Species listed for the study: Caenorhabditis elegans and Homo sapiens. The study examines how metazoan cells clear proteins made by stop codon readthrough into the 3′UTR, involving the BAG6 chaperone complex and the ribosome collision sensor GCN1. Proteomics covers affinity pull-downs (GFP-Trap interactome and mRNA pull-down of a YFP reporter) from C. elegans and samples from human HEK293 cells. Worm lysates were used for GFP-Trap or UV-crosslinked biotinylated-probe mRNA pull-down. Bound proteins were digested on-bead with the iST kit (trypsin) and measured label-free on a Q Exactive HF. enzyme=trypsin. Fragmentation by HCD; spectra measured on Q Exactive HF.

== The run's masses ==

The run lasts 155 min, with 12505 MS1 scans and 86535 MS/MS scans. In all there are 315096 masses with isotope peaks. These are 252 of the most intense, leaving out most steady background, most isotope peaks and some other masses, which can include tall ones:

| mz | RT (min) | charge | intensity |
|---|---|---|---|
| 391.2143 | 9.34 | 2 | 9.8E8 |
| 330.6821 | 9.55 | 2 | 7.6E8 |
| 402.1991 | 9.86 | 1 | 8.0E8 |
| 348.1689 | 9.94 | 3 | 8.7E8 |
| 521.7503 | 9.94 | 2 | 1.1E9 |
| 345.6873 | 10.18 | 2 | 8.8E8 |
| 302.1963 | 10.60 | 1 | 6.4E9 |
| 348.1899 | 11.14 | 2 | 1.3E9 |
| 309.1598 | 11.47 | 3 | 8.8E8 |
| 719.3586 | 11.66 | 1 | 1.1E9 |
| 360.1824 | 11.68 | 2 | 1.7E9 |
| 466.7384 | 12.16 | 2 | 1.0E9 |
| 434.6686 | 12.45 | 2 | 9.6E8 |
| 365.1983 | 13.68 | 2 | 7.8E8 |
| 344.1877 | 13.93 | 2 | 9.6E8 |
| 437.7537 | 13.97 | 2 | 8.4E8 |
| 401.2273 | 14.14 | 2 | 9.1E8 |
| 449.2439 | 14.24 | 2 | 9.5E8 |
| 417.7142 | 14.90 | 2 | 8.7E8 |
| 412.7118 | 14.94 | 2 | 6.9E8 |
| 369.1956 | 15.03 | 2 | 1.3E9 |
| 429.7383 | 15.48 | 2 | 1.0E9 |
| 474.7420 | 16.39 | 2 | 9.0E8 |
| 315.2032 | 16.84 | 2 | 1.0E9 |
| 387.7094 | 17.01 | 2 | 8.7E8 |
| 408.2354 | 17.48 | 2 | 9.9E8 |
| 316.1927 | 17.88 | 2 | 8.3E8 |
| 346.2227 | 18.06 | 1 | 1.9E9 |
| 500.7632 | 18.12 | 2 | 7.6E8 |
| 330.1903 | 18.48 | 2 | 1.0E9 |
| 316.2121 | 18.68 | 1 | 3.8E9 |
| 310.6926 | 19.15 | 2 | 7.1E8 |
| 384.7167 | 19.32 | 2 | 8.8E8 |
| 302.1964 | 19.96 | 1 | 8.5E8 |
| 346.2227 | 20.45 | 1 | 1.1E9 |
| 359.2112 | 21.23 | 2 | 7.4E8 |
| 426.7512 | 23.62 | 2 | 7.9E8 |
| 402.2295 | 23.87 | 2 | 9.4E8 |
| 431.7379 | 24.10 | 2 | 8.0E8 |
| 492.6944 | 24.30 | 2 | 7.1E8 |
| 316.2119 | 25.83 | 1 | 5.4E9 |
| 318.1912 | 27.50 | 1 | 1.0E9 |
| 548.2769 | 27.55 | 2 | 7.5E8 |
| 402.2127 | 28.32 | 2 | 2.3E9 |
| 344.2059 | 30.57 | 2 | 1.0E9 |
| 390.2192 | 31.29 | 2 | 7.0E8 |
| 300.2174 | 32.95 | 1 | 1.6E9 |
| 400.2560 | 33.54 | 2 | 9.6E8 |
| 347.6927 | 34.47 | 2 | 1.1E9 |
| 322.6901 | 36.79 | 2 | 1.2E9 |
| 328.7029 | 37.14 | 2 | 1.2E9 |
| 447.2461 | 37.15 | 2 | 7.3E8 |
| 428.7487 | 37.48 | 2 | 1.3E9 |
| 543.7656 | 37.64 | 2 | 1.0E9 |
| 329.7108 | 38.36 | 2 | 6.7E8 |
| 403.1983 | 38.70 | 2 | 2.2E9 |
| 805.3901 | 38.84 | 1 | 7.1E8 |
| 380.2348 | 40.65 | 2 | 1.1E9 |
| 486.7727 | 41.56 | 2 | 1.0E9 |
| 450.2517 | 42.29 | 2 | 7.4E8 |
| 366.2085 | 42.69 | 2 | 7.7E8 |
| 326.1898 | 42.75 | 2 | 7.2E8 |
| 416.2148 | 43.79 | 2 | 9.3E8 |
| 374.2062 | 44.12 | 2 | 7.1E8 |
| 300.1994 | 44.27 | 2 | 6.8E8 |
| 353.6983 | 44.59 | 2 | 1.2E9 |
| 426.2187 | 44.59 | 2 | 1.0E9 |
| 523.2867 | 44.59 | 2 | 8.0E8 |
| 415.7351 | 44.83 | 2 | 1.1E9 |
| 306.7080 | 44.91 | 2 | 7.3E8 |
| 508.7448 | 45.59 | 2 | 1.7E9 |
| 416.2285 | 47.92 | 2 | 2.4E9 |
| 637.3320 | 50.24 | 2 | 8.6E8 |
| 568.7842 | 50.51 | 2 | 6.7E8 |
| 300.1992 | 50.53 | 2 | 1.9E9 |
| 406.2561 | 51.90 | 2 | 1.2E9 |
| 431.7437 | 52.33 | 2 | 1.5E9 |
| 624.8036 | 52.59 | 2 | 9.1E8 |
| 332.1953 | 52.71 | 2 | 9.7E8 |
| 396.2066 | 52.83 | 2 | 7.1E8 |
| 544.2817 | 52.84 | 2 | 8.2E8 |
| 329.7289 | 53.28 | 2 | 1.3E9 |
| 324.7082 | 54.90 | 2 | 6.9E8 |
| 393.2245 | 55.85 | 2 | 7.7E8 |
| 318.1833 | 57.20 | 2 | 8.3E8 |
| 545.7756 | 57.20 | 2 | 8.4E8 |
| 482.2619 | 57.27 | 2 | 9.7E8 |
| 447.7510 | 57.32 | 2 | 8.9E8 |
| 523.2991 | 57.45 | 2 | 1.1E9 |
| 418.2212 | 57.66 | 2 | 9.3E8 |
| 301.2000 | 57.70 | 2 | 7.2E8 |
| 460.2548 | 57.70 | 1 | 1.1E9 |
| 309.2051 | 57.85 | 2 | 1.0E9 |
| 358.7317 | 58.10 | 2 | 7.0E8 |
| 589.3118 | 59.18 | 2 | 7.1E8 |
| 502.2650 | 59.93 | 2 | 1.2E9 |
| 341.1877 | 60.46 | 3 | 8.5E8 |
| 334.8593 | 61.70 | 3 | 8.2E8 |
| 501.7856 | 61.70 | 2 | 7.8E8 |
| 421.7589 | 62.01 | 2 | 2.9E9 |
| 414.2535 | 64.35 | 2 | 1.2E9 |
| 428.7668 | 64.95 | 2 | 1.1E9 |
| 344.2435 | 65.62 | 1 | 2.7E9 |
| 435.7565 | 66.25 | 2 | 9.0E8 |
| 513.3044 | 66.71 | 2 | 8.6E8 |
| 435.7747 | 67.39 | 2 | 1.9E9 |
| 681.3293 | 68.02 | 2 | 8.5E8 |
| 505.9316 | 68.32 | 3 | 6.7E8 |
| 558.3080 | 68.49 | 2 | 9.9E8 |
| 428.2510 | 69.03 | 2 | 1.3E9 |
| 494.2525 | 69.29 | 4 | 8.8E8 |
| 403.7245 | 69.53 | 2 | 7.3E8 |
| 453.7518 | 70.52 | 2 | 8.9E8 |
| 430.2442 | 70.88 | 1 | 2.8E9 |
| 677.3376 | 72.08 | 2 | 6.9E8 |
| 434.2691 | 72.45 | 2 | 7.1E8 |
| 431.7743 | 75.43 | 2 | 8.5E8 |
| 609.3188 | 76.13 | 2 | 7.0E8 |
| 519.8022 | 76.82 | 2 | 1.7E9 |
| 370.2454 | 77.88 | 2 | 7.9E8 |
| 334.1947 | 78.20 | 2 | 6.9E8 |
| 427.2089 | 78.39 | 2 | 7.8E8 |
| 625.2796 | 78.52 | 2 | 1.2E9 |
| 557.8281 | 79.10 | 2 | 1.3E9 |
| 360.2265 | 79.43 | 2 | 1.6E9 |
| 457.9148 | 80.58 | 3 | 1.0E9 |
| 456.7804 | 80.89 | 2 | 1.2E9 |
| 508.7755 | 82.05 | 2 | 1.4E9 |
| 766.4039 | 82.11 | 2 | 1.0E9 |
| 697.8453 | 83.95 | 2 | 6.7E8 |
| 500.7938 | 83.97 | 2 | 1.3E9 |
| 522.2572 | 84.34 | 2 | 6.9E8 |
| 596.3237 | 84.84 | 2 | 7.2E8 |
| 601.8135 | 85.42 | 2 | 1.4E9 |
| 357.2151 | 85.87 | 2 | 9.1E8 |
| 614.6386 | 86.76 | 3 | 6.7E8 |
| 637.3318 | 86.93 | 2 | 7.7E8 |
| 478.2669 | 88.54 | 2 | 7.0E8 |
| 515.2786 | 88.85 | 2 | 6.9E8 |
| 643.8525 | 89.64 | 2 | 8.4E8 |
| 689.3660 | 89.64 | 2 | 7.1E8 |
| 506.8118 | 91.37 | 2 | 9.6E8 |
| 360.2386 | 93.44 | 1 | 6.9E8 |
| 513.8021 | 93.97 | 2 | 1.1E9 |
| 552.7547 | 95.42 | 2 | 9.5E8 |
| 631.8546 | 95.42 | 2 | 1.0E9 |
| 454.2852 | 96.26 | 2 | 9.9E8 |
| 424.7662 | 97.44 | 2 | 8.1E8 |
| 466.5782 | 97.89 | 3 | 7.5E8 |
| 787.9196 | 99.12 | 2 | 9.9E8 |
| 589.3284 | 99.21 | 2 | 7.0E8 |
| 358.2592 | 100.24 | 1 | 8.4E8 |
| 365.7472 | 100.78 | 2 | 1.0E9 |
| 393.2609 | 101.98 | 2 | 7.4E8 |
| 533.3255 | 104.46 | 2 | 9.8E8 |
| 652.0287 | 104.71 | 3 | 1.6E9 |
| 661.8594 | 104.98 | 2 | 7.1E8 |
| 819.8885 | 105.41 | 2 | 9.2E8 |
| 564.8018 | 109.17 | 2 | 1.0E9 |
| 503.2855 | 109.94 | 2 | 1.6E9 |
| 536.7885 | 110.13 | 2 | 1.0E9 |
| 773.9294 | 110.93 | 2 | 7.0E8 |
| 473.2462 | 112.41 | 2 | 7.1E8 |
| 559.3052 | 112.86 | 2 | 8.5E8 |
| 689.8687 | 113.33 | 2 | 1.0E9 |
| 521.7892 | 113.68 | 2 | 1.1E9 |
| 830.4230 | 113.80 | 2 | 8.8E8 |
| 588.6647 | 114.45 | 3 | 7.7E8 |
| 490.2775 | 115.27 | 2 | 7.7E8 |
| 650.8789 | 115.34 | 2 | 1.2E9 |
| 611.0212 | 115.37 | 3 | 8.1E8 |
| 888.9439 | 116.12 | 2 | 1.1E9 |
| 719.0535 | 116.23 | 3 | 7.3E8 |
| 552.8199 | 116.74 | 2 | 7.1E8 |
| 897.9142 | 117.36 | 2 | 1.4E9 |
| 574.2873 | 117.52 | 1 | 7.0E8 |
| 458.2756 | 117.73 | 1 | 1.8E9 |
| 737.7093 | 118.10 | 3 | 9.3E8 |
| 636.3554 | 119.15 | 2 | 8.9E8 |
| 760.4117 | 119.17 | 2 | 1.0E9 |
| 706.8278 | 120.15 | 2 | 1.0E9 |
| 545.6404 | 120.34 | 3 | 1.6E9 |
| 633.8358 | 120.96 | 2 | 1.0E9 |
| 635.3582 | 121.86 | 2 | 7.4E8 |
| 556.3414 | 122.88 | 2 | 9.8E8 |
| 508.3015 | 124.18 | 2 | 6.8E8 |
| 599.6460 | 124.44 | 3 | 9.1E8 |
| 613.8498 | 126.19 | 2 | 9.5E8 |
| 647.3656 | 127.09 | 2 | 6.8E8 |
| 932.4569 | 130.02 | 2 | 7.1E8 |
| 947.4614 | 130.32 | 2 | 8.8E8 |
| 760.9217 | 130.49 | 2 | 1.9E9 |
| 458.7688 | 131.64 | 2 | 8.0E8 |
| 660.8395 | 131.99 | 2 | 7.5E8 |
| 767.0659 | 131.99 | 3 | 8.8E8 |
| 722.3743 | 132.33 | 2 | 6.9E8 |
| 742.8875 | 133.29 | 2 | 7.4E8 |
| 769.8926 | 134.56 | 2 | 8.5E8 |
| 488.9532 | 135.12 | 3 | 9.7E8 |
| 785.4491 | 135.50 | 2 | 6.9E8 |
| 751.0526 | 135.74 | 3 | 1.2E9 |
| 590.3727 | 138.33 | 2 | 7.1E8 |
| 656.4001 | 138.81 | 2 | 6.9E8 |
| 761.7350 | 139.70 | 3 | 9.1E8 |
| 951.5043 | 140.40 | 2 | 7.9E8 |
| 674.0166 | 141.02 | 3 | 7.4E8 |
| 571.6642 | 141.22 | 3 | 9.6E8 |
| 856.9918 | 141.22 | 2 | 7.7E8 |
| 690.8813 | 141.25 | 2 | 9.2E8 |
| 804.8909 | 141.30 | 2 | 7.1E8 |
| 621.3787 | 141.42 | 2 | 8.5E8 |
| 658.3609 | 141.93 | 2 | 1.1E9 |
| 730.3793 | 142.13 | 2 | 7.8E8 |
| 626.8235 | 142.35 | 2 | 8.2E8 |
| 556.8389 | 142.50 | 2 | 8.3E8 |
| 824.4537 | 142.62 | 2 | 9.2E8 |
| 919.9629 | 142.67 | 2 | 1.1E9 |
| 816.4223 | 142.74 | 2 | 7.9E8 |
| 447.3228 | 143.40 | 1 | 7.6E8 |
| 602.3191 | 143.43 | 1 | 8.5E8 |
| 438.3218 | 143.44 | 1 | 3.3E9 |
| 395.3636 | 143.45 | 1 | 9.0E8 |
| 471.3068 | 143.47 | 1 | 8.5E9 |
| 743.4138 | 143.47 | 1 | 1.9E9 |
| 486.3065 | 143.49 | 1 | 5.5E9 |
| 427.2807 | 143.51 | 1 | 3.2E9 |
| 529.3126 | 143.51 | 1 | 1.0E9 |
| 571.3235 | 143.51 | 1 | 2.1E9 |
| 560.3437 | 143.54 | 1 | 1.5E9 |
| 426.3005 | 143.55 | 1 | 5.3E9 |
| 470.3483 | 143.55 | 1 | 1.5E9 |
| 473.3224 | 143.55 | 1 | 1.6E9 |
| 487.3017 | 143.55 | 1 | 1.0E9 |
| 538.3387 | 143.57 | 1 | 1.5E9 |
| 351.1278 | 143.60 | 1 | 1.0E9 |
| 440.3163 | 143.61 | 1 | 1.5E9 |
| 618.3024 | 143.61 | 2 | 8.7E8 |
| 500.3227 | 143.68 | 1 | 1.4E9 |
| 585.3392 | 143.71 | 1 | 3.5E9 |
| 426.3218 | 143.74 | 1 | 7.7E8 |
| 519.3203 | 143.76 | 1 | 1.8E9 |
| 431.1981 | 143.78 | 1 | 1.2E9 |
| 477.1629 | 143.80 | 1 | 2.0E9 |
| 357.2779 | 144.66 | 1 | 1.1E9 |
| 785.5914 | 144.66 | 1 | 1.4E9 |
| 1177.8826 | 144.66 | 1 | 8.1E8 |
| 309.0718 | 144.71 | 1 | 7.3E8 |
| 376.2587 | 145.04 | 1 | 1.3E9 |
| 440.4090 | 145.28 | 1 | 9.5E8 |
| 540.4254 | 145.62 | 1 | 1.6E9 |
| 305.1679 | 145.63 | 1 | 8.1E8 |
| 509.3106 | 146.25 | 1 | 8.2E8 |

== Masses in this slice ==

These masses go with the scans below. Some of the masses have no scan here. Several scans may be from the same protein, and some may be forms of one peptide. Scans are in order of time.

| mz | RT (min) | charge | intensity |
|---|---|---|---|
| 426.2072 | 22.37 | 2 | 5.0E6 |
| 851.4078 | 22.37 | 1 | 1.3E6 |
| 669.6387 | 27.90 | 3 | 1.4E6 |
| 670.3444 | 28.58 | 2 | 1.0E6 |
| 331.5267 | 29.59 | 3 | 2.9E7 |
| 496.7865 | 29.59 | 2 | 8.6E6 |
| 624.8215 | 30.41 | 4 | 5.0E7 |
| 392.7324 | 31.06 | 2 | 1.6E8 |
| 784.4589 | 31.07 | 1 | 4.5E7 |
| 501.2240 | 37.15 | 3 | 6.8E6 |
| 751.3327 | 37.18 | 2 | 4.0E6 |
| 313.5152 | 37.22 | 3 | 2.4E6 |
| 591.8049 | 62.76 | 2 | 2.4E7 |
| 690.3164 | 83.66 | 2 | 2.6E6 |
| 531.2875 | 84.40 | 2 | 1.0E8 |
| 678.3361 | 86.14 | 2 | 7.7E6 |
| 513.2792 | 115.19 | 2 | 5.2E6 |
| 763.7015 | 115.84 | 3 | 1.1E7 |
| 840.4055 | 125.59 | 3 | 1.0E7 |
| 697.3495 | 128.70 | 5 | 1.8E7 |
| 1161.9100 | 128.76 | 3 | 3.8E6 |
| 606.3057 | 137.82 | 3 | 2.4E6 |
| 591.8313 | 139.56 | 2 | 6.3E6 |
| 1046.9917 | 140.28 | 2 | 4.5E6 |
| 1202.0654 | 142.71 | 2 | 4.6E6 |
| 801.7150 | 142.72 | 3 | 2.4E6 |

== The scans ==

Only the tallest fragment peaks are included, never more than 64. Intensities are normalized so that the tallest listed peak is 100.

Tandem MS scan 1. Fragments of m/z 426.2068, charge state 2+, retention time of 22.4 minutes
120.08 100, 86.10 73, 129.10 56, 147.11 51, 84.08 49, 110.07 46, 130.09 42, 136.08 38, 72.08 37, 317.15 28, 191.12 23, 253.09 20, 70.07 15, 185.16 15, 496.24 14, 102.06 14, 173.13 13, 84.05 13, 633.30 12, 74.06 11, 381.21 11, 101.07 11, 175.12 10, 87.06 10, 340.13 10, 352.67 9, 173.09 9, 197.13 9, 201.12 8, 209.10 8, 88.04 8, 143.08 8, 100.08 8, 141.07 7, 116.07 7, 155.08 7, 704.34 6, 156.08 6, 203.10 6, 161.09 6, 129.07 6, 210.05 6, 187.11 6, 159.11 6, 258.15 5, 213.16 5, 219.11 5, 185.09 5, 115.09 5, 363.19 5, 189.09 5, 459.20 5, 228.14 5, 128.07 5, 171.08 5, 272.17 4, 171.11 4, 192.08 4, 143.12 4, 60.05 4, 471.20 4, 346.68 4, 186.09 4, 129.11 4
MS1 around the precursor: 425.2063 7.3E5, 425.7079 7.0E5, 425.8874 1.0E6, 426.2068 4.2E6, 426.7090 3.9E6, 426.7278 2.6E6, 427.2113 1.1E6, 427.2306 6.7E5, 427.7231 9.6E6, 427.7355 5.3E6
Fragment assignments:
147.11 y_1
381.21 y_3
496.24 y_4
633.30 y_5
317.15 y_5(2+)
704.34 y_6
352.67 y_6(2+)
219.11 b_2
471.20 b_4
129.10 y_1-H2O
130.09 y_1-NH3
191.12 a_2
340.13 internal-HDS
60.05 imm(S)
84.08 imm(K-NH3)
88.04 imm(D)
110.07 imm(H)
120.08 imm(F)
Match: FAHDSFK
Confidence: 0.99

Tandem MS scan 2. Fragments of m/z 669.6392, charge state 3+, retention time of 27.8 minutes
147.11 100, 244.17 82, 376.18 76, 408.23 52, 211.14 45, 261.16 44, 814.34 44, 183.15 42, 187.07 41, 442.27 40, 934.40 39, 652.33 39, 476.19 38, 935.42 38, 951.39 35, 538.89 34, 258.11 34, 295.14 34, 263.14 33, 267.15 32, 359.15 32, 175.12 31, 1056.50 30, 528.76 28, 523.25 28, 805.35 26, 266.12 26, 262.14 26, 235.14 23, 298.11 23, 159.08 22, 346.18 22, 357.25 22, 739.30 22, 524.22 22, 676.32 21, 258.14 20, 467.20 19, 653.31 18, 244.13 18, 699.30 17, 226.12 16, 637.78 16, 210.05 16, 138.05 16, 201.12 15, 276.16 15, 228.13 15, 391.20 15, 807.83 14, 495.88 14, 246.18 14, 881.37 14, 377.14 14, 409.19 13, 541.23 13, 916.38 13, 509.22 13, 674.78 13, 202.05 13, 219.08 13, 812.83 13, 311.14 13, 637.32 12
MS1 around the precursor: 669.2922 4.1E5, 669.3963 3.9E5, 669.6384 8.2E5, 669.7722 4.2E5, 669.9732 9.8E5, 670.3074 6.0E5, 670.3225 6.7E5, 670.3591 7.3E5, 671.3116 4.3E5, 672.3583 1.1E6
Fragment assignments:
147.11 y_1
246.18 y_2
637.32 y_5
1056.50 y_9
528.76 y_9(2+)
935.42 y_16(2+)
951.39 b_8
476.19 b_8(2+)
807.83 b_14(2+)
881.37 b_15(2+)
467.20 b_8-H2O(2+)
Match: HPDRNTDDPNAHDEFVK
Confidence: 0.90

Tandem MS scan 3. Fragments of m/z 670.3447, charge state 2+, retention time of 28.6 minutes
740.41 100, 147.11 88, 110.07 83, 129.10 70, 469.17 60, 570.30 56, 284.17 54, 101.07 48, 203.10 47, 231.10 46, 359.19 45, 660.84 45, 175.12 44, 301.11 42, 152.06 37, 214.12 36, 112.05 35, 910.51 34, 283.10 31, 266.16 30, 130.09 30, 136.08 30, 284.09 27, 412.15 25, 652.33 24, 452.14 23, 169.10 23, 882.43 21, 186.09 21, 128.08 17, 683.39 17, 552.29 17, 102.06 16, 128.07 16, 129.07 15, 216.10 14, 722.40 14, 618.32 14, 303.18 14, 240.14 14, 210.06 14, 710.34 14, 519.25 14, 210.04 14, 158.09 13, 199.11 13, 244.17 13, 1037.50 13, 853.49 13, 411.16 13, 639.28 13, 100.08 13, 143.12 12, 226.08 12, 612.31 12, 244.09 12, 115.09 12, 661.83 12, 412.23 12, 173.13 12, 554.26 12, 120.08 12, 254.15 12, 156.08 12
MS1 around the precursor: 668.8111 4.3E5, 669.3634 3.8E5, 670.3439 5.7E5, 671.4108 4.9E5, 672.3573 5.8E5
Fragment assignments:
147.11 y_1
284.17 y_2
412.23 y_3
570.30 y_5
683.39 y_6
740.41 y_7
853.49 y_8
910.51 y_9
186.09 b_2
301.11 b_3
129.10 y_1-H2O
130.09 y_1-NH3
266.16 y_2-H2O
552.29 y_5-H2O
722.40 y_7-H2O
283.10 b_3-H2O
284.09 b_3-NH3
411.16 b_4-H2O
412.15 b_4-NH3
469.17 b_5-NH3
639.28 b_7-NH3
1037.50 b_11-H2O
101.07 a_1
158.09 a_2
660.84 precursor-H2O(2+)
216.10 internal-DQ-CO
244.09 internal-DQ
110.07 imm(H)
Match: QGDQGIGIGTQHK with an M+1 precursor
Confidence: 0.99

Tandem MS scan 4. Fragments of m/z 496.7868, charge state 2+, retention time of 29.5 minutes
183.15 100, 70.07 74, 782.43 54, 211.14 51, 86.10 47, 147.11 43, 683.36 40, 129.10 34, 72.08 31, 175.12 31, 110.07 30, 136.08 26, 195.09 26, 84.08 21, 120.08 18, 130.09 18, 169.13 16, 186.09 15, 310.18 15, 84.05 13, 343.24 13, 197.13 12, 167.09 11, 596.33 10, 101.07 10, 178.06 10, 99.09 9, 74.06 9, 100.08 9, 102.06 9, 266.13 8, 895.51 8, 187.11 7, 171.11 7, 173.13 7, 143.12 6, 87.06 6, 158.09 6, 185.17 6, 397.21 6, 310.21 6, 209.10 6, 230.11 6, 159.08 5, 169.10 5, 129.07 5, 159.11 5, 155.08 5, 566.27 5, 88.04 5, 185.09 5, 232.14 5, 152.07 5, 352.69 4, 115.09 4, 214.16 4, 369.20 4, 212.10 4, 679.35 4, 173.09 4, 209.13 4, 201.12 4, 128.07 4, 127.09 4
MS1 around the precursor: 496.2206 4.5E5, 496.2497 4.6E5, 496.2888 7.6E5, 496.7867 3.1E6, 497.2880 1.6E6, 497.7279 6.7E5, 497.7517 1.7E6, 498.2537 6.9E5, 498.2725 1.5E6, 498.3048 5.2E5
Fragment assignments:
175.12 y_1
232.14 y_2
369.20 y_3
596.33 y_6
683.36 y_7
782.43 y_8
895.51 y_9
211.14 b_2
310.21 b_3
158.09 y_1-NH3
183.15 a_2
143.12 internal-GI-CO
159.11 internal-VS-CO
167.09 internal-HG-CO
169.10 internal-VS-H2O
171.11 internal-GI
187.11 internal-VS
195.09 internal-HG
70.07 imm(P)
72.08 imm(V)
86.10 imm(L/I)
110.07 imm(H)
Match: PIVSGGIHGR
Confidence: 0.99

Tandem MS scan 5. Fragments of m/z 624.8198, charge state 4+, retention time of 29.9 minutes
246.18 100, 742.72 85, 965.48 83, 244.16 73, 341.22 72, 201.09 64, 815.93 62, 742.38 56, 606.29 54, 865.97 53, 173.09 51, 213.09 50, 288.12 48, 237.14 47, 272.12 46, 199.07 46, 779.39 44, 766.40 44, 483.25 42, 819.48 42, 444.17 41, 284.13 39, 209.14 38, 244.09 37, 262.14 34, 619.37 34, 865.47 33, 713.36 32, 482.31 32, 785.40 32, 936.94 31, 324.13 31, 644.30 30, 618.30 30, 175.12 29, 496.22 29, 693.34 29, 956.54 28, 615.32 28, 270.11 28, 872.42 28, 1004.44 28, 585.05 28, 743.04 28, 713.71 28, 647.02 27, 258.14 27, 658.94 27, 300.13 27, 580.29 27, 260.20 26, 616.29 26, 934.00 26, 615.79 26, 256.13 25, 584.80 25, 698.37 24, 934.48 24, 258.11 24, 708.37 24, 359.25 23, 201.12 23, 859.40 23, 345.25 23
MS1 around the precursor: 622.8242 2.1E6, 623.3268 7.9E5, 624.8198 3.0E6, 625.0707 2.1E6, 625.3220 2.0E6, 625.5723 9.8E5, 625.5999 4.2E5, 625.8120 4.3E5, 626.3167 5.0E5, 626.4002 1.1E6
Fragment assignments:
246.18 y_2
345.25 y_3
482.31 y_4
619.37 y_5
819.48 y_7
956.54 y_8
766.40 y_13(2+)
815.93 y_14(2+)
865.47 y_15(2+)
934.00 y_16(2+)
713.36 y_19(3+)
742.38 y_20(3+)
785.40 y_21(3+)
272.12 b_3
965.48 b_10
483.25 b_10(2+)
270.11 internal-AES-H2O
288.12 internal-AES
865.97 y_15(2+)+i
Match: AAESAEAHVVHATEHHTVHHVVK
Confidence: 0.99

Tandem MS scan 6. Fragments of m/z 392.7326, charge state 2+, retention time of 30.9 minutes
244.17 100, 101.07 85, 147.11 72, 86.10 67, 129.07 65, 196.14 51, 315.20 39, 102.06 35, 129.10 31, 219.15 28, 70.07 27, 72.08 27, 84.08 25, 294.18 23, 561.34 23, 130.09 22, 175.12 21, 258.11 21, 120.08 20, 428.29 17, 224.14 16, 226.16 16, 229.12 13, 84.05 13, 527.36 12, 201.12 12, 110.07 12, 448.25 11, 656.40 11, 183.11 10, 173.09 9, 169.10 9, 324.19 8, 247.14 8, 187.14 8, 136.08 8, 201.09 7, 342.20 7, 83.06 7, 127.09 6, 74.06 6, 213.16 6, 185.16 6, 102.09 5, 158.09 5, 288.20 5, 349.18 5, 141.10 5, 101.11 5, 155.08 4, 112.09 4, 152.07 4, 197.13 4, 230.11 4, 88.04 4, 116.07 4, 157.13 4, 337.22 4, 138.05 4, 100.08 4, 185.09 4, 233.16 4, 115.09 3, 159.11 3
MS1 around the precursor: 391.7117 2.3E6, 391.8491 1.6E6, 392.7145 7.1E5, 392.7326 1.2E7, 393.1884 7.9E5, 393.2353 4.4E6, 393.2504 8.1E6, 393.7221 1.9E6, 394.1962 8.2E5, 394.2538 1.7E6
Fragment assignments:
147.11 y_1
244.17 y_2
315.20 y_3
428.29 y_4
527.36 y_5
656.40 y_6
129.07 b_2
258.11 b_3
129.10 y_1-H2O
130.09 y_1-NH3
226.16 y_2-H2O
101.07 a_2
230.11 a_3
141.10 internal-AP-CO
169.10 internal-AP
173.09 internal-AE-CO
185.16 internal-VI-CO
201.09 internal-AE
201.12 internal-EV-CO
213.16 internal-VI
229.12 internal-EV
324.19 internal-EVI-H2O
342.20 internal-EVI
70.07 imm(P)
72.08 imm(V)
84.05 imm(E-H2O)
84.08 imm(K-NH3)
86.10 imm(L/I)
101.11 imm(K)
102.06 imm(E)
Match: GAEVIAPK
Confidence: 0.99

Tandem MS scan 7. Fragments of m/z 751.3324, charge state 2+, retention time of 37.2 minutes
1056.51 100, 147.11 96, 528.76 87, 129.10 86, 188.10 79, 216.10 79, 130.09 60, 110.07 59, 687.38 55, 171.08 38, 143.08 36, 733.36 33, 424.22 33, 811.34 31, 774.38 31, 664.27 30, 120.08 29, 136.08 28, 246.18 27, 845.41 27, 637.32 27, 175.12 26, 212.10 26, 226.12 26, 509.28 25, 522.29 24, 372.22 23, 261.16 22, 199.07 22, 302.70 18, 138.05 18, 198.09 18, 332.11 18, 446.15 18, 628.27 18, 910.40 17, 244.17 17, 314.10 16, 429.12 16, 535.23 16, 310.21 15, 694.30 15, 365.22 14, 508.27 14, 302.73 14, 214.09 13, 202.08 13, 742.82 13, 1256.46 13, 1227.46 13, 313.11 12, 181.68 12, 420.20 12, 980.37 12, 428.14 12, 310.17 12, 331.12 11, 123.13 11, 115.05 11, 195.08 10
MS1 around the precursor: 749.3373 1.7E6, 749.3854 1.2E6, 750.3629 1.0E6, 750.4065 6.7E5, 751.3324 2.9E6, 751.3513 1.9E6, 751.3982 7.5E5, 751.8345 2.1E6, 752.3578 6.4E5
Compared with scan 2, the neutral mass is about 505.25 Da lighter. Recurring here: that scan's y_1, y_2, y_5, y_9 and y_9(2+). Shifted by that mass: scan 2's b_8 to 446.15 (b_4 here).
Fragment assignments:
147.11 y_1
246.18 y_2
522.29 y_4
637.32 y_5
774.38 y_6
845.41 y_7
1056.51 y_9
528.76 y_9(2+)
216.10 b_2
331.12 b_3
446.15 b_4
980.37 b_9
129.10 y_1-H2O
130.09 y_1-NH3
198.09 b_2-H2O
199.07 b_2-NH3
313.11 b_3-H2O
314.10 b_3-NH3
428.14 b_4-H2O
429.12 b_4-NH3
188.10 a_2
742.82 precursor-NH3(2+)
212.10 internal-PN
332.11 internal-TDD
420.20 internal-PNAH
535.23 internal-PNAHD
664.27 internal-PNAHDE
110.07 imm(H)
120.08 imm(F)
Match: NTDDPNAHDEFVK
Confidence: 0.99

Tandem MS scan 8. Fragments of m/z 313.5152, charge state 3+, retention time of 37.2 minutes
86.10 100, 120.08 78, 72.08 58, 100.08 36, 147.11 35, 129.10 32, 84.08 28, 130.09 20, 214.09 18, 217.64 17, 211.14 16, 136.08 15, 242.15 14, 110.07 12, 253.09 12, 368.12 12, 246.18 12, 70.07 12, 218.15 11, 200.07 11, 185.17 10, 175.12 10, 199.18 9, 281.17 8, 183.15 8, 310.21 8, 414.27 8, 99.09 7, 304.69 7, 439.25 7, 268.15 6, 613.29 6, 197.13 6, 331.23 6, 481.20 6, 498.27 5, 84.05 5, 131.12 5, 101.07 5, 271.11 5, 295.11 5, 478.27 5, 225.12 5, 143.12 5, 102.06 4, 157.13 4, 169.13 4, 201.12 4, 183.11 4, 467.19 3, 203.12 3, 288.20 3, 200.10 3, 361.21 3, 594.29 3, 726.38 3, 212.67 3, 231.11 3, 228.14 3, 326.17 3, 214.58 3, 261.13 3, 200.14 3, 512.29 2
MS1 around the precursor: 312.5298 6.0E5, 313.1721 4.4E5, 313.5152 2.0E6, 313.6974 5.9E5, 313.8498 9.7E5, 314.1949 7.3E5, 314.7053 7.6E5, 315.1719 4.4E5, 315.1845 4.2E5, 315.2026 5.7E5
Fragment assignments:
147.11 y_1
246.18 y_2
361.21 y_3
498.27 y_4
613.29 y_5
726.38 y_6
129.10 y_1-H2O
130.09 y_1-NH3
185.17 a_2
368.12 internal-DHD
467.19 internal-DHDV
481.20 internal-LDHD
72.08 imm(V)
84.08 imm(K-NH3)
86.10 imm(L/I)
110.07 imm(H)
Match: VLLDHDVK
Confidence: 0.99

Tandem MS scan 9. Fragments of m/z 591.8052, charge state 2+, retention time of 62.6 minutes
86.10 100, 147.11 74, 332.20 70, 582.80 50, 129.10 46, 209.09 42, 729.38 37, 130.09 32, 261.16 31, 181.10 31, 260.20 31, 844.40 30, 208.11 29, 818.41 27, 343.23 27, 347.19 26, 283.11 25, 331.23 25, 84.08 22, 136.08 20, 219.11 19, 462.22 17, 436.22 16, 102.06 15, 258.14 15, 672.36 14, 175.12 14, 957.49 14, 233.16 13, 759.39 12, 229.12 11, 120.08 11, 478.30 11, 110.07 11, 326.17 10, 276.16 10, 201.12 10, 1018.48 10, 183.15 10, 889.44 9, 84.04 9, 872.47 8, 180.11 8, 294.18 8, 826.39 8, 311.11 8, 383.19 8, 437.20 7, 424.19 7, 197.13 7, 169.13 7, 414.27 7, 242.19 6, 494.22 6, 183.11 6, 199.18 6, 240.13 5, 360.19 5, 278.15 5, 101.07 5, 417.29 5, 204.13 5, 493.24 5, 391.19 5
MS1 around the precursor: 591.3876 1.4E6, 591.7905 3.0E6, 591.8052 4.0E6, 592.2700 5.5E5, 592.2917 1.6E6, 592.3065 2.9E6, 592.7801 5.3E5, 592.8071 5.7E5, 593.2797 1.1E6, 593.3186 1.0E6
Fragment assignments:
147.11 y_1
276.16 y_2
347.19 y_3
462.22 y_4
672.36 y_6
729.38 y_7
844.40 y_8
957.49 y_9
129.10 y_1-H2O
130.09 y_1-NH3
258.14 y_2-H2O
826.39 y_8-H2O
208.11 b_2-H2O
209.09 b_2-NH3
436.22 b_4-H2O
437.20 b_4-NH3
493.24 b_5-H2O
494.22 b_5-NH3
818.41 b_8-H2O
889.44 b_9-H2O
1018.48 b_10-H2O
101.07 a_1
582.80 precursor-H2O(2+)
201.12 internal-ID-CO
229.12 internal-ID
326.17 internal-PID
383.19 internal-PIDG
84.04 imm(E-H2O)
84.08 imm(K-NH3)
86.10 imm(L/I)
102.06 imm(E)
Match: QPIDGPLDAEK
Confidence: 0.99
Another precursor seems to contribute: M[+15.9949]YLDETAPVK (2+, m/z 591.79): b_2 311.11, y_3 343.23, y_4 414.27, b_3 424.19, y_7 759.39, y_8 872.47

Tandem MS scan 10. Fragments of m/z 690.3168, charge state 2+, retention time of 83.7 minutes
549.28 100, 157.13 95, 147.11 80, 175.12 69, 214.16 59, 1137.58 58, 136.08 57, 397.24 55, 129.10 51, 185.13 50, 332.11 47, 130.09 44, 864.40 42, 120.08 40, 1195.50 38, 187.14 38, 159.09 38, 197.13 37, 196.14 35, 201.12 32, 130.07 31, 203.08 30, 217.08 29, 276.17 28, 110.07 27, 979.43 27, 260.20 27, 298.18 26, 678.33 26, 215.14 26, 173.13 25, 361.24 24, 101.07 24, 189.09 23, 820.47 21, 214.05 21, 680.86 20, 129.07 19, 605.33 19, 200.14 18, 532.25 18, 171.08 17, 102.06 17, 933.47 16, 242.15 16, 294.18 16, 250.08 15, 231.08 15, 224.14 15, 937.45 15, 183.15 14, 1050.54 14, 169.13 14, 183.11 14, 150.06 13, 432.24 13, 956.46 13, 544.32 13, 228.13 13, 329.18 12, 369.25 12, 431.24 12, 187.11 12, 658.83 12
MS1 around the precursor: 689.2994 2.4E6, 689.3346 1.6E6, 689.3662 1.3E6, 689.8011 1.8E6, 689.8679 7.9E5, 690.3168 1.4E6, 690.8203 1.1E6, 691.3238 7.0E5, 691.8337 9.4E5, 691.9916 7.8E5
Fragment assignments:
175.12 y_1
549.28 y_4
678.33 y_5
864.40 y_6
979.43 y_7
1195.50 y_9
185.13 b_2
532.25 y_4-NH3
157.13 a_2
332.11 internal-SED
102.06 imm(E)
136.08 imm(Y)
159.09 imm(W)
Match: ALSEDWEPYNR
Confidence: 0.99

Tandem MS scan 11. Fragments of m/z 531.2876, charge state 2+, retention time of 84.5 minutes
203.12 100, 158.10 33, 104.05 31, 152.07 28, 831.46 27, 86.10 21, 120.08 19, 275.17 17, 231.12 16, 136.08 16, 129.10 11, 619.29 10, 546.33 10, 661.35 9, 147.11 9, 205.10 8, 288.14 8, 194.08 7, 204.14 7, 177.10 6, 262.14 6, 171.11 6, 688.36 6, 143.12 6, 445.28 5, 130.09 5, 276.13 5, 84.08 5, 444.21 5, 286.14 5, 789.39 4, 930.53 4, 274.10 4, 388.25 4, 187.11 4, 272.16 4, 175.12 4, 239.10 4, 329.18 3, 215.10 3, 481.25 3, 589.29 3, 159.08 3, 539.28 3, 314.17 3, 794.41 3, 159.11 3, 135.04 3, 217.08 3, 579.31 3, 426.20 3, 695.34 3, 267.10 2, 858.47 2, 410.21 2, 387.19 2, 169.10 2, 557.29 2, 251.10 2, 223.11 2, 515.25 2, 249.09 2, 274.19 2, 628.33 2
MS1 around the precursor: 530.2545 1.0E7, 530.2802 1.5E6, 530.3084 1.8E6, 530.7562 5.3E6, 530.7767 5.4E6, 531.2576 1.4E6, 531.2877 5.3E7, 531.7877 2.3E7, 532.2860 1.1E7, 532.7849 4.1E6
Fragment assignments:
147.11 y_1
204.14 y_2
275.17 y_3
388.25 y_4
445.28 y_5
546.33 y_6
661.35 y_7
831.46 y_9
930.53 y_10
231.12 b_2
288.14 b_3
129.10 y_1-H2O
130.09 y_1-NH3
187.11 y_2-NH3
203.12 a_2
143.12 internal-GL-CO
159.08 internal-TG
171.11 internal-GL
217.08 internal-DT
272.16 internal-TGL
274.10 internal-DTG
286.14 internal-GLD
387.19 internal-GLDT
84.08 imm(K-NH3)
86.10 imm(L/I)
104.05 imm(M)
Match: MVGLDTGLAGK
Confidence: 0.99

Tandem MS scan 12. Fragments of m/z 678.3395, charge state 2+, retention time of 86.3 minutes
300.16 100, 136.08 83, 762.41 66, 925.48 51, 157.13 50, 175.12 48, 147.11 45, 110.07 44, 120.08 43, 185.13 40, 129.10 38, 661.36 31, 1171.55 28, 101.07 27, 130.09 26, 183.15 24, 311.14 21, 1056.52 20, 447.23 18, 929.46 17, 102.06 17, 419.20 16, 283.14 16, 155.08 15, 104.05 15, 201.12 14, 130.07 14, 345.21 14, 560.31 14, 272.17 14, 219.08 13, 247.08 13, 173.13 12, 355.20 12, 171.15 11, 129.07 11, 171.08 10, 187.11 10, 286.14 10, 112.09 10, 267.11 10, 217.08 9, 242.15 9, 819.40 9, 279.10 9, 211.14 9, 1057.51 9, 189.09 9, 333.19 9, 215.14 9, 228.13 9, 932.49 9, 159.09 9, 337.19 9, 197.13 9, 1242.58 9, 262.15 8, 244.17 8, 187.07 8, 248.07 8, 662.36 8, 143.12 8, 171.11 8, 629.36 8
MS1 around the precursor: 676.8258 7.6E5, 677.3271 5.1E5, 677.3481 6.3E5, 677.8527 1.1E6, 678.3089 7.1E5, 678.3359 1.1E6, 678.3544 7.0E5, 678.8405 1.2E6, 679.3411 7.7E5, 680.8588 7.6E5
Fragment assignments:
175.12 y_1
262.15 y_2
333.19 y_3
447.23 y_4
560.31 y_5
661.36 y_6
762.41 y_7
925.48 y_8
1056.52 y_9
1171.55 y_10
1242.58 y_11
185.13 b_2
300.16 b_3
157.13 a_2
187.07 internal-AD
197.13 internal-TL-H2O
215.14 internal-TL
219.08 internal-DM-CO
228.13 internal-LN
247.08 internal-DM
104.05 imm(M)
112.09 imm(R-NH3)
136.08 imm(Y)
Match: LADMYTTLNASR
Confidence: 0.99

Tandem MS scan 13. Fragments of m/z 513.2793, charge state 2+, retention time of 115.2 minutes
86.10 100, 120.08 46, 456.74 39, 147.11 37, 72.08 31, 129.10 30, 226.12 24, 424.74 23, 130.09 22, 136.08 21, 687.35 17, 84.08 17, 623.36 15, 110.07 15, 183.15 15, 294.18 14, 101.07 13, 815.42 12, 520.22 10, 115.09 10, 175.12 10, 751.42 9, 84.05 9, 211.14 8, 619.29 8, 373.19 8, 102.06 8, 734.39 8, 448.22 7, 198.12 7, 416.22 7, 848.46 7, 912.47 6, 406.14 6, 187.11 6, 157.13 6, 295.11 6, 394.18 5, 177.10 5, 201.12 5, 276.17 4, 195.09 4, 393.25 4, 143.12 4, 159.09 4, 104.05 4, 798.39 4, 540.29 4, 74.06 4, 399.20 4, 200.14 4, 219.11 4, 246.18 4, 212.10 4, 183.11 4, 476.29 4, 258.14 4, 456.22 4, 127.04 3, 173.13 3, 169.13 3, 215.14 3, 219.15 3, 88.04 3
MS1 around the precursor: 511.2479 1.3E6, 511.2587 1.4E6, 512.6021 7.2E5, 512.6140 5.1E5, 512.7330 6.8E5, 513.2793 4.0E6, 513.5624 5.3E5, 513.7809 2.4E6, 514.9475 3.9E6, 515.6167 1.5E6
Fragment assignments:
147.11 y_1
294.18 y_2
393.25 y_3
540.29 y_4
687.35 y_5
815.42 y_6
912.47 y_7
456.74 y_7(2+)
211.14 b_2
129.10 y_1-H2O
130.09 y_1-NH3
476.29 y_4-CH4SO
623.36 y_5-CH4SO
751.42 y_6-CH4SO
798.39 y_6-NH3
848.46 y_7-CH4SO
424.74 y_7-CH4SO(2+)
448.22 y_7-NH3(2+)
183.15 a_2
198.12 internal-PQ-CO
226.12 internal-PQ
295.11 internal-FM[+15.9949]
373.19 internal-PQF
394.18 internal-FM[+15.9949]V
520.22 internal-PQFM[+15.9949]
619.29 internal-PQFM[+15.9949]V
72.08 imm(V)
84.05 imm(Q-NH3)
84.08 imm(K-NH3)
86.10 imm(L/I)
101.07 imm(Q)
104.05 imm(M)
120.08 imm(F)
Match: LPQFM[+15.9949]VFK
Confidence: 0.99

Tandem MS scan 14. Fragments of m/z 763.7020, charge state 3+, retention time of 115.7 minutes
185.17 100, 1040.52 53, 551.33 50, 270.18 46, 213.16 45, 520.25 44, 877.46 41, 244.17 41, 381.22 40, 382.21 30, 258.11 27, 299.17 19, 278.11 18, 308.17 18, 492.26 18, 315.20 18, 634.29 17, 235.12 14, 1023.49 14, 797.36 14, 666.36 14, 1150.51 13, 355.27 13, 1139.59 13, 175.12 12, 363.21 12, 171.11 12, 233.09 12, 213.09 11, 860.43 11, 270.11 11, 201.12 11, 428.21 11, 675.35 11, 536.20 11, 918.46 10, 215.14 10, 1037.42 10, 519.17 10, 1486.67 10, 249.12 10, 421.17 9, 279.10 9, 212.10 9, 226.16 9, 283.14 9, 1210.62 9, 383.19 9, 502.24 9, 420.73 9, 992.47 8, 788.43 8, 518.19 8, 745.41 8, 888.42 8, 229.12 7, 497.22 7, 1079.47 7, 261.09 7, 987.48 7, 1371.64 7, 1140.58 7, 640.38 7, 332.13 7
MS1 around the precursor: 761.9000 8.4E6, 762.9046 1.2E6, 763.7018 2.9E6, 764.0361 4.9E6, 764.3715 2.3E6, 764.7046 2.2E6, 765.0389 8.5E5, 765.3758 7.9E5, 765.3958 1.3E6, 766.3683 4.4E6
Fragment assignments: none
Match: no confident match

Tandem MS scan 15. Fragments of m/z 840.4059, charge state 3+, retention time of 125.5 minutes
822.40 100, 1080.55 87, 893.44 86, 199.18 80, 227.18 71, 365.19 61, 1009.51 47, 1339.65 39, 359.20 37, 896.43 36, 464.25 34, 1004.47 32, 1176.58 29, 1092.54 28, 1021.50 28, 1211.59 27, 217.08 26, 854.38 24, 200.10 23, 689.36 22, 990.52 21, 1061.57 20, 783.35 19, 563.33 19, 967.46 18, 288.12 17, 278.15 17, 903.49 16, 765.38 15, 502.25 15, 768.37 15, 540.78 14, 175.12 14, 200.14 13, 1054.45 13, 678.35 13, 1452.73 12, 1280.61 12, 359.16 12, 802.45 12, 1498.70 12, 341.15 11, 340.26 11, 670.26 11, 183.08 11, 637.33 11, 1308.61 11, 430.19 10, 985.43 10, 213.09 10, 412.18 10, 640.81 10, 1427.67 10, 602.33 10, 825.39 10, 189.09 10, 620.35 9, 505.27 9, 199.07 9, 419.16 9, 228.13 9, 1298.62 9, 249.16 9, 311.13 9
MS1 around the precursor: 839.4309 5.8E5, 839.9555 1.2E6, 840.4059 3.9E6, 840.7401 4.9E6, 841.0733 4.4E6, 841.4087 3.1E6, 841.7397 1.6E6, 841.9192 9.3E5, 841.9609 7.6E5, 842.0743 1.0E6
Fragment assignments:
278.15 y_2
365.19 y_3
464.25 y_4
563.33 y_5
678.35 y_6
765.38 y_7
822.40 y_8
893.44 y_9
1021.50 y_10
1092.54 y_11
1308.61 y_13
227.18 b_2
637.33 b_6
768.37 b_7
825.39 b_8
896.43 b_9
1009.51 b_10
505.27 b_10(2+)
1080.55 b_11
540.78 b_11(2+)
1211.59 b_12
1298.62 b_13
1427.67 b_14
1498.70 b_15
1004.47 y_10-NH3
502.25 y_10-H2O(2+)
1280.61 b_13-H2O
640.81 b_13-H2O(2+)
199.18 a_2
189.09 internal-SE-CO
199.07 internal-SE-H2O
200.10 internal-AQ
217.08 internal-SE
288.12 internal-SEA
359.16 internal-GSDV
419.16 internal-AMSE
Match: LISGEHMGALAMSEAQAGSDVVSMK
Confidence: 0.99

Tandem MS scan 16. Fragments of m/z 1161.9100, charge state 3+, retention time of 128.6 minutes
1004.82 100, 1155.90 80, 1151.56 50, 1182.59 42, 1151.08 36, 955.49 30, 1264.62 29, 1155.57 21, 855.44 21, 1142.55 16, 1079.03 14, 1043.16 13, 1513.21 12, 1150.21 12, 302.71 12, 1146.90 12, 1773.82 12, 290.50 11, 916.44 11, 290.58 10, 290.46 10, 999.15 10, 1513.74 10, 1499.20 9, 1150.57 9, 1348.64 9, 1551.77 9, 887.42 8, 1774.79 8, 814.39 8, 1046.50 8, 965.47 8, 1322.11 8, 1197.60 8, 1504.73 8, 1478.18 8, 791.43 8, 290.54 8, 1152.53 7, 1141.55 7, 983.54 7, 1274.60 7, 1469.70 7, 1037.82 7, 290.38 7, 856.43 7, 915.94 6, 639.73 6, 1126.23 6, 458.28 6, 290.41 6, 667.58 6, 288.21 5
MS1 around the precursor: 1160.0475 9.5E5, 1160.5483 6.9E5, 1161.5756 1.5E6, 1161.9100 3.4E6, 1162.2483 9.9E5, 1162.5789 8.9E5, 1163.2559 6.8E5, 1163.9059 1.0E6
Fragment assignments:
458.28 y_4
1182.59 y_11
1773.82 y_17
887.42 y_17(2+)
965.47 y_18(2+)
1079.03 y_20(2+)
1264.62 y_23(2+)
1322.11 y_24(2+)
1043.16 y_28(3+)
955.49 b_8
1197.60 b_10
855.44 b_14(2+)
1151.08 b_20(2+)
1513.21 b_27(2+)
1142.55 b_20-NH3(2+)
1504.73 b_27-NH3(2+)
1155.57 precursor-H2O(3+)
1155.90 precursor-NH3(3+)
Match: LLEDVRNDLEELNRPGHNADTFYAGNAPVSR with an M+1 precursor
Confidence: 0.90

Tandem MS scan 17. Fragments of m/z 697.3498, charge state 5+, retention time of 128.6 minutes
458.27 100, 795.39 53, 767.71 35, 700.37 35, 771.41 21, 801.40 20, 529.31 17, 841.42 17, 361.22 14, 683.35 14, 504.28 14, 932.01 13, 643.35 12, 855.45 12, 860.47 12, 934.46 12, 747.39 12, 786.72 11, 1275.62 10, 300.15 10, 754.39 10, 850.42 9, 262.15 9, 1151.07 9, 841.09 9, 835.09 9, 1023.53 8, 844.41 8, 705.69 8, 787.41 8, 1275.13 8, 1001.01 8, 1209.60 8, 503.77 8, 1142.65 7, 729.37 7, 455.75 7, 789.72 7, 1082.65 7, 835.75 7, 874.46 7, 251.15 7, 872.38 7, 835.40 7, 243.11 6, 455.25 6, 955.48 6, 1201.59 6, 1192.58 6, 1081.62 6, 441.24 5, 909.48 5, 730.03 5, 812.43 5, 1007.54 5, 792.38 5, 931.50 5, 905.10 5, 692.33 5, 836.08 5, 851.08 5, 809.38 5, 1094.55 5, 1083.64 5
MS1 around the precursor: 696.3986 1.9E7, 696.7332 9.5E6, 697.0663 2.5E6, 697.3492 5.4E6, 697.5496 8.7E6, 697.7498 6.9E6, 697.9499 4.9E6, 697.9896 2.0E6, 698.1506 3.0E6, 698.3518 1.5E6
Fragment assignments:
262.15 y_2
361.22 y_3
458.27 y_4
529.31 y_5
643.35 y_6
700.37 y_7
771.41 y_8
955.48 b_8
855.45 b_14(2+)
1001.01 b_17(2+)
705.69 b_18(3+)
729.37 b_19(3+)
1151.07 b_20(2+)
767.71 b_20(3+)
1201.59 b_21(2+)
801.40 b_21(3+)
1275.13 b_22(2+)
850.42 b_22(3+)
441.24 y_4-NH3
683.35 y_7-NH3
754.39 y_8-NH3
1192.58 b_21-H2O(2+)
243.11 internal-AGN
Match: LLEDVRNDLEELNRPGHNADTFYAGNAPVSR
Confidence: 0.99

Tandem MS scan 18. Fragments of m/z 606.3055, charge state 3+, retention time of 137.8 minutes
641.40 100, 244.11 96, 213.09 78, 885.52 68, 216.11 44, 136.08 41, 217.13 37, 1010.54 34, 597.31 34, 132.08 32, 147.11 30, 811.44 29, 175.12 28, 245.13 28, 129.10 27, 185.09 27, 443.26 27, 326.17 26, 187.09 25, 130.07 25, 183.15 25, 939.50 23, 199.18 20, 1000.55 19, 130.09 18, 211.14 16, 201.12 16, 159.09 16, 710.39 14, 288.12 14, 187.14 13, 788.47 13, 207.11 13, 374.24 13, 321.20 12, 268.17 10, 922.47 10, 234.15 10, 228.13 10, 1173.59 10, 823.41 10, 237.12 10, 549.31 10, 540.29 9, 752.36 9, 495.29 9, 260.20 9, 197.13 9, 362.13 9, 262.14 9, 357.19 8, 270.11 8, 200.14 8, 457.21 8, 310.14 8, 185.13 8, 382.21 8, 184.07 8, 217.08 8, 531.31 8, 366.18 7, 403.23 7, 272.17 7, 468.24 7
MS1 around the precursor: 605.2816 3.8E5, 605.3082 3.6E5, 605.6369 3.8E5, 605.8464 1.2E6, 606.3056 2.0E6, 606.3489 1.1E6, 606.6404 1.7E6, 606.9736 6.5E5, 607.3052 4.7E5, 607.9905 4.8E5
Fragment assignments:
175.12 y_1
403.23 y_3
540.29 y_4
597.31 y_5
710.39 y_6
811.44 y_7
939.50 y_8
1010.54 y_9
244.11 b_2
357.19 b_3
922.47 y_8-NH3
216.11 a_2
270.11 internal-ADT-H2O
288.12 internal-ADT
366.18 internal-HLD
136.08 imm(Y)
159.09 imm(W)
Match: GWIADTYAQTIGHLDR
Confidence: 0.99

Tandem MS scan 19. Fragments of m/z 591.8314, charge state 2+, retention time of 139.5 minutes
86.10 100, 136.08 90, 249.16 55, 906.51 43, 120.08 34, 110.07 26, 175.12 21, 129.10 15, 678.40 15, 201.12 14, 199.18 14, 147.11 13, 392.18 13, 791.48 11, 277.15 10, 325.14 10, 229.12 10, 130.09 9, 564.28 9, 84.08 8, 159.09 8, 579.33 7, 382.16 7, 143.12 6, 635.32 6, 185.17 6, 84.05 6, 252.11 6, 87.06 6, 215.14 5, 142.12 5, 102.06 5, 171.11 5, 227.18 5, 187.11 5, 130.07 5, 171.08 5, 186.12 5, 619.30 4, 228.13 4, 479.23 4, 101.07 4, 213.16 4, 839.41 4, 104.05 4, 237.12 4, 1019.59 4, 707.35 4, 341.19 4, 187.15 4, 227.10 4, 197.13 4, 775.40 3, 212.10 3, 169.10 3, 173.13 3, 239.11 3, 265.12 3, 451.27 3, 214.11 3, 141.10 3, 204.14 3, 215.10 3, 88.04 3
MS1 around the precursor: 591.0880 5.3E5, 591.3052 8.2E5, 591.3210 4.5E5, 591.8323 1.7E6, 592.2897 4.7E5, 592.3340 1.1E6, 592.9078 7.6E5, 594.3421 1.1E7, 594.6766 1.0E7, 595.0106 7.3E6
Fragment assignments:
175.12 y_1
451.27 y_3
579.33 y_4
678.40 y_5
791.48 y_6
906.51 y_7
1019.59 y_8
277.15 b_2
392.18 b_3
249.16 a_2
185.17 internal-IV-CO
201.12 internal-ID-CO
213.16 internal-IV
228.13 internal-VQ
229.12 internal-ID
84.05 imm(Q-NH3)
86.10 imm(L/I)
88.04 imm(D)
101.07 imm(Q)
136.08 imm(Y)
Match: YIDIVQYIR
Confidence: 0.99

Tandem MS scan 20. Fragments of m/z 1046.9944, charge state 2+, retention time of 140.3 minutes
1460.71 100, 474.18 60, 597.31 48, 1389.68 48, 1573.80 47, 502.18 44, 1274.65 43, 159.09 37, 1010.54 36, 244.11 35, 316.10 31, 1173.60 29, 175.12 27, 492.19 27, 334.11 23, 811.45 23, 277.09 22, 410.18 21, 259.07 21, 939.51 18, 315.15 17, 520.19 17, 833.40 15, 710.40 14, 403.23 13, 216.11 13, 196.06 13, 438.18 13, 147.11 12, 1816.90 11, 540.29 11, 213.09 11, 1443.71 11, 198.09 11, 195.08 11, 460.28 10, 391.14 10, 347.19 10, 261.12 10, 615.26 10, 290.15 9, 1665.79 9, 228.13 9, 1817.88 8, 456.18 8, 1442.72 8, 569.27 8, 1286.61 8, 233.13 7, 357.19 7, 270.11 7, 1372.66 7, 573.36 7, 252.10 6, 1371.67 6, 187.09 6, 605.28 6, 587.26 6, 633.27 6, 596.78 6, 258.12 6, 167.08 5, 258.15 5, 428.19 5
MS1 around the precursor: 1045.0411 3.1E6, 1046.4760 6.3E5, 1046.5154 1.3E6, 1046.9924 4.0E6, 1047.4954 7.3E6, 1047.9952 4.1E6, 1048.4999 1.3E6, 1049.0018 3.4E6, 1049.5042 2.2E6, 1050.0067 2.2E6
Against scan 18, this peptide measures about 276.08 Da heavier. Shared peaks include that scan's y_1, y_3, y_4, y_5, y_6, y_7, y_8 and y_9. Shifted by that mass: that scan's b_2 to 520.19 (b_4 here), b_3 to 633.27 (b_5 here).
Fragment assignments:
175.12 y_1
290.15 y_2
403.23 y_3
540.29 y_4
597.31 y_5
710.40 y_6
811.45 y_7
939.51 y_8
1010.54 y_9
1173.60 y_10
1274.65 y_11
1389.68 y_12
1460.71 y_13
1573.80 y_14
1816.90 y_16
277.09 b_2
334.11 b_3
520.19 b_4
633.27 b_5
1371.67 y_12-H2O
1372.66 y_12-NH3
1442.72 y_13-H2O
213.09 b_2-CH4SO
259.07 b_2-H2O
270.11 b_3-CH4SO
316.10 b_3-H2O
502.18 b_4-H2O
569.27 b_5-CH4SO
615.26 b_5-H2O
492.19 a_4
605.28 a_5
216.11 internal-GW-CO
244.11 internal-GW
357.19 internal-GWI
391.14 internal-M[+15.9949]GW
159.09 imm(W)
Match: EM[+15.9949]GWIADTYAQTIGHLDR
Confidence: 0.99

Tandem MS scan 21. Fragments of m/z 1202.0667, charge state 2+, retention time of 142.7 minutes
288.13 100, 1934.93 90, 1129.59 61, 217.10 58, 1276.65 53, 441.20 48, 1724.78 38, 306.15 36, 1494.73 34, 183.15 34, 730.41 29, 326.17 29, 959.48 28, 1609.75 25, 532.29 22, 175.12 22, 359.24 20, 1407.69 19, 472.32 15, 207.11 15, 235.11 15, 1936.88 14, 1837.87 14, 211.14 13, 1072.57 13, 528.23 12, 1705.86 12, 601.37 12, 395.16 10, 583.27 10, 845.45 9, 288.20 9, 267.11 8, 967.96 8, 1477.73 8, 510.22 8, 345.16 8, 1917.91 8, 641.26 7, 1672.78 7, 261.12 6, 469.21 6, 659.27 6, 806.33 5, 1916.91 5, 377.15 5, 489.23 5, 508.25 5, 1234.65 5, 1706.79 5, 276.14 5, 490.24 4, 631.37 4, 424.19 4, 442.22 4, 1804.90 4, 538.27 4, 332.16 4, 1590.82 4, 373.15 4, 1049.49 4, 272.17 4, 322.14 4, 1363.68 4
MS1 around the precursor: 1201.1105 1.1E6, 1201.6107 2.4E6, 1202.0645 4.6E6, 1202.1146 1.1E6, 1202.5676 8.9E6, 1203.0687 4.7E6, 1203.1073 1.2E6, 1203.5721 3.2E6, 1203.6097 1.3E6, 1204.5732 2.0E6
Fragment assignments:
175.12 y_1
359.24 y_3
472.32 y_4
601.37 y_5
730.41 y_6
959.48 y_8
1072.57 y_9
1129.59 y_10
1276.65 y_11
1407.69 y_12
1494.73 y_13
1609.75 y_14
1724.78 y_15
1837.87 y_16
1934.93 y_17
967.96 y_17(2+)
1049.49 y_18(2+)
235.11 b_2
306.15 b_3
469.21 b_4
1916.91 y_17-H2O
217.10 b_2-H2O
288.13 b_3-H2O
207.11 a_2
183.15 internal-PI-CO
211.14 internal-PI
261.12 internal-YP
322.14 internal-SAY
326.17 internal-PID
332.16 internal-AYP
489.23 internal-YPID
528.23 internal-PIDDS
659.27 internal-PIDDSM
1917.91 y_17-H2O+i
Match: FSAYPIDDSMFGLNDEEIALR
Confidence: 0.99

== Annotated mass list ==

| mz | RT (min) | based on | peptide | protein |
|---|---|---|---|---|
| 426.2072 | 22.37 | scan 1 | FAHDSFK | mrpl-28 |
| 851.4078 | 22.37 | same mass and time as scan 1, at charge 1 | FAHDSFK | mrpl-28 |
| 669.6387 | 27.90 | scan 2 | HPDRNTDDPNAHDEFVK | dnj-27 |
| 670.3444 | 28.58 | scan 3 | QGDQGIGIGTQHK with an M+1 precursor | dnj-27 |
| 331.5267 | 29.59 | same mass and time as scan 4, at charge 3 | PIVSGGIHGR | gdh-1 |
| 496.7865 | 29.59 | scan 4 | PIVSGGIHGR | gdh-1 |
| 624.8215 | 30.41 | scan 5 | AAESAEAHVVHATEHHTVHHVVK | mct-2 |
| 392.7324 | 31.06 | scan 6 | GAEVIAPK | gdh-1 |
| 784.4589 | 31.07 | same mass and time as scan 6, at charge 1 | GAEVIAPK | gdh-1 |
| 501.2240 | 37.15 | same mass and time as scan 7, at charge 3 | NTDDPNAHDEFVK | dnj-27 |
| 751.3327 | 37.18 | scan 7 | NTDDPNAHDEFVK | dnj-27 |
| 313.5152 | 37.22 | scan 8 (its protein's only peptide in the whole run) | VLLDHDVK | Uridine kinase (H2L2A8) (rests on one peptide) |
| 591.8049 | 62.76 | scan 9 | QPIDGPLDAEK | mct-2 |
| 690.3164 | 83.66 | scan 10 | ALSEDWEPYNR | dnj-27 |
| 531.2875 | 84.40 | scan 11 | MVGLDTGLAGK | gdh-1 |
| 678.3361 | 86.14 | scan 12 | LADMYTTLNASR | ivd-1 |
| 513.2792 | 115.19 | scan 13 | LPQFM[+15.9949]VFK | dnj-27 |
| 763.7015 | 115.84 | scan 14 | unlabelled | - |
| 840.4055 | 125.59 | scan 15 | LISGEHMGALAMSEAQAGSDVVSMK | ivd-1 |
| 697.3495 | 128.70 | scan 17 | LLEDVRNDLEELNRPGHNADTFYAGNAPVSR | mct-2 |
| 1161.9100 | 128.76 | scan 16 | LLEDVRNDLEELNRPGHNADTFYAGNAPVSR with an M+1 precursor | mct-2 |
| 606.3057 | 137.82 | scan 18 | GWIADTYAQTIGHLDR | gdh-1 |
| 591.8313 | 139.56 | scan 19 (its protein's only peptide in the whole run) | YIDIVQYIR | mut-16 (rests on one peptide) |
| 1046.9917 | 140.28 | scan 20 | EM[+15.9949]GWIADTYAQTIGHLDR | gdh-1 |
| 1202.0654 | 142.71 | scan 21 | FSAYPIDDSMFGLNDEEIALR | ivd-1 |
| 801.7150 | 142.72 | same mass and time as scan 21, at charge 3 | FSAYPIDDSMFGLNDEEIALR | ivd-1 |

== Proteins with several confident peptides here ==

- Scans 2, 3, 7, 10 and 13: 5 peptides of DnaJ homolog subfamily C member 10 (dnj-27, Q9XWE1). These scans cover residues 48-64, 232-242, 403-410 and 757-769 of its 788 residues.
- Scans 4, 6, 11, 18 and 20: 5 peptides of Glutamate dehydrogenase (gdh-1, Q23621). These scans cover residues 54-61, 210-227, 237-246 and 270-280 of its 536 residues.
- Scans 5, 9, 16 and 17: 3 peptides of Major facilitator superfamily (MFS) profile domain-containing protein (mct-2, Q9UAT3). These scans cover residues 4-14, 254-284 and 294-316 of its 544 residues.
- Scans 12, 15 and 21: 3 peptides of Isovaleryl-CoA dehydrogenase, mitochondrial (ivd-1, G5EEH6). These scans cover residues 27-47, 150-174 and 321-332 of its 419 residues.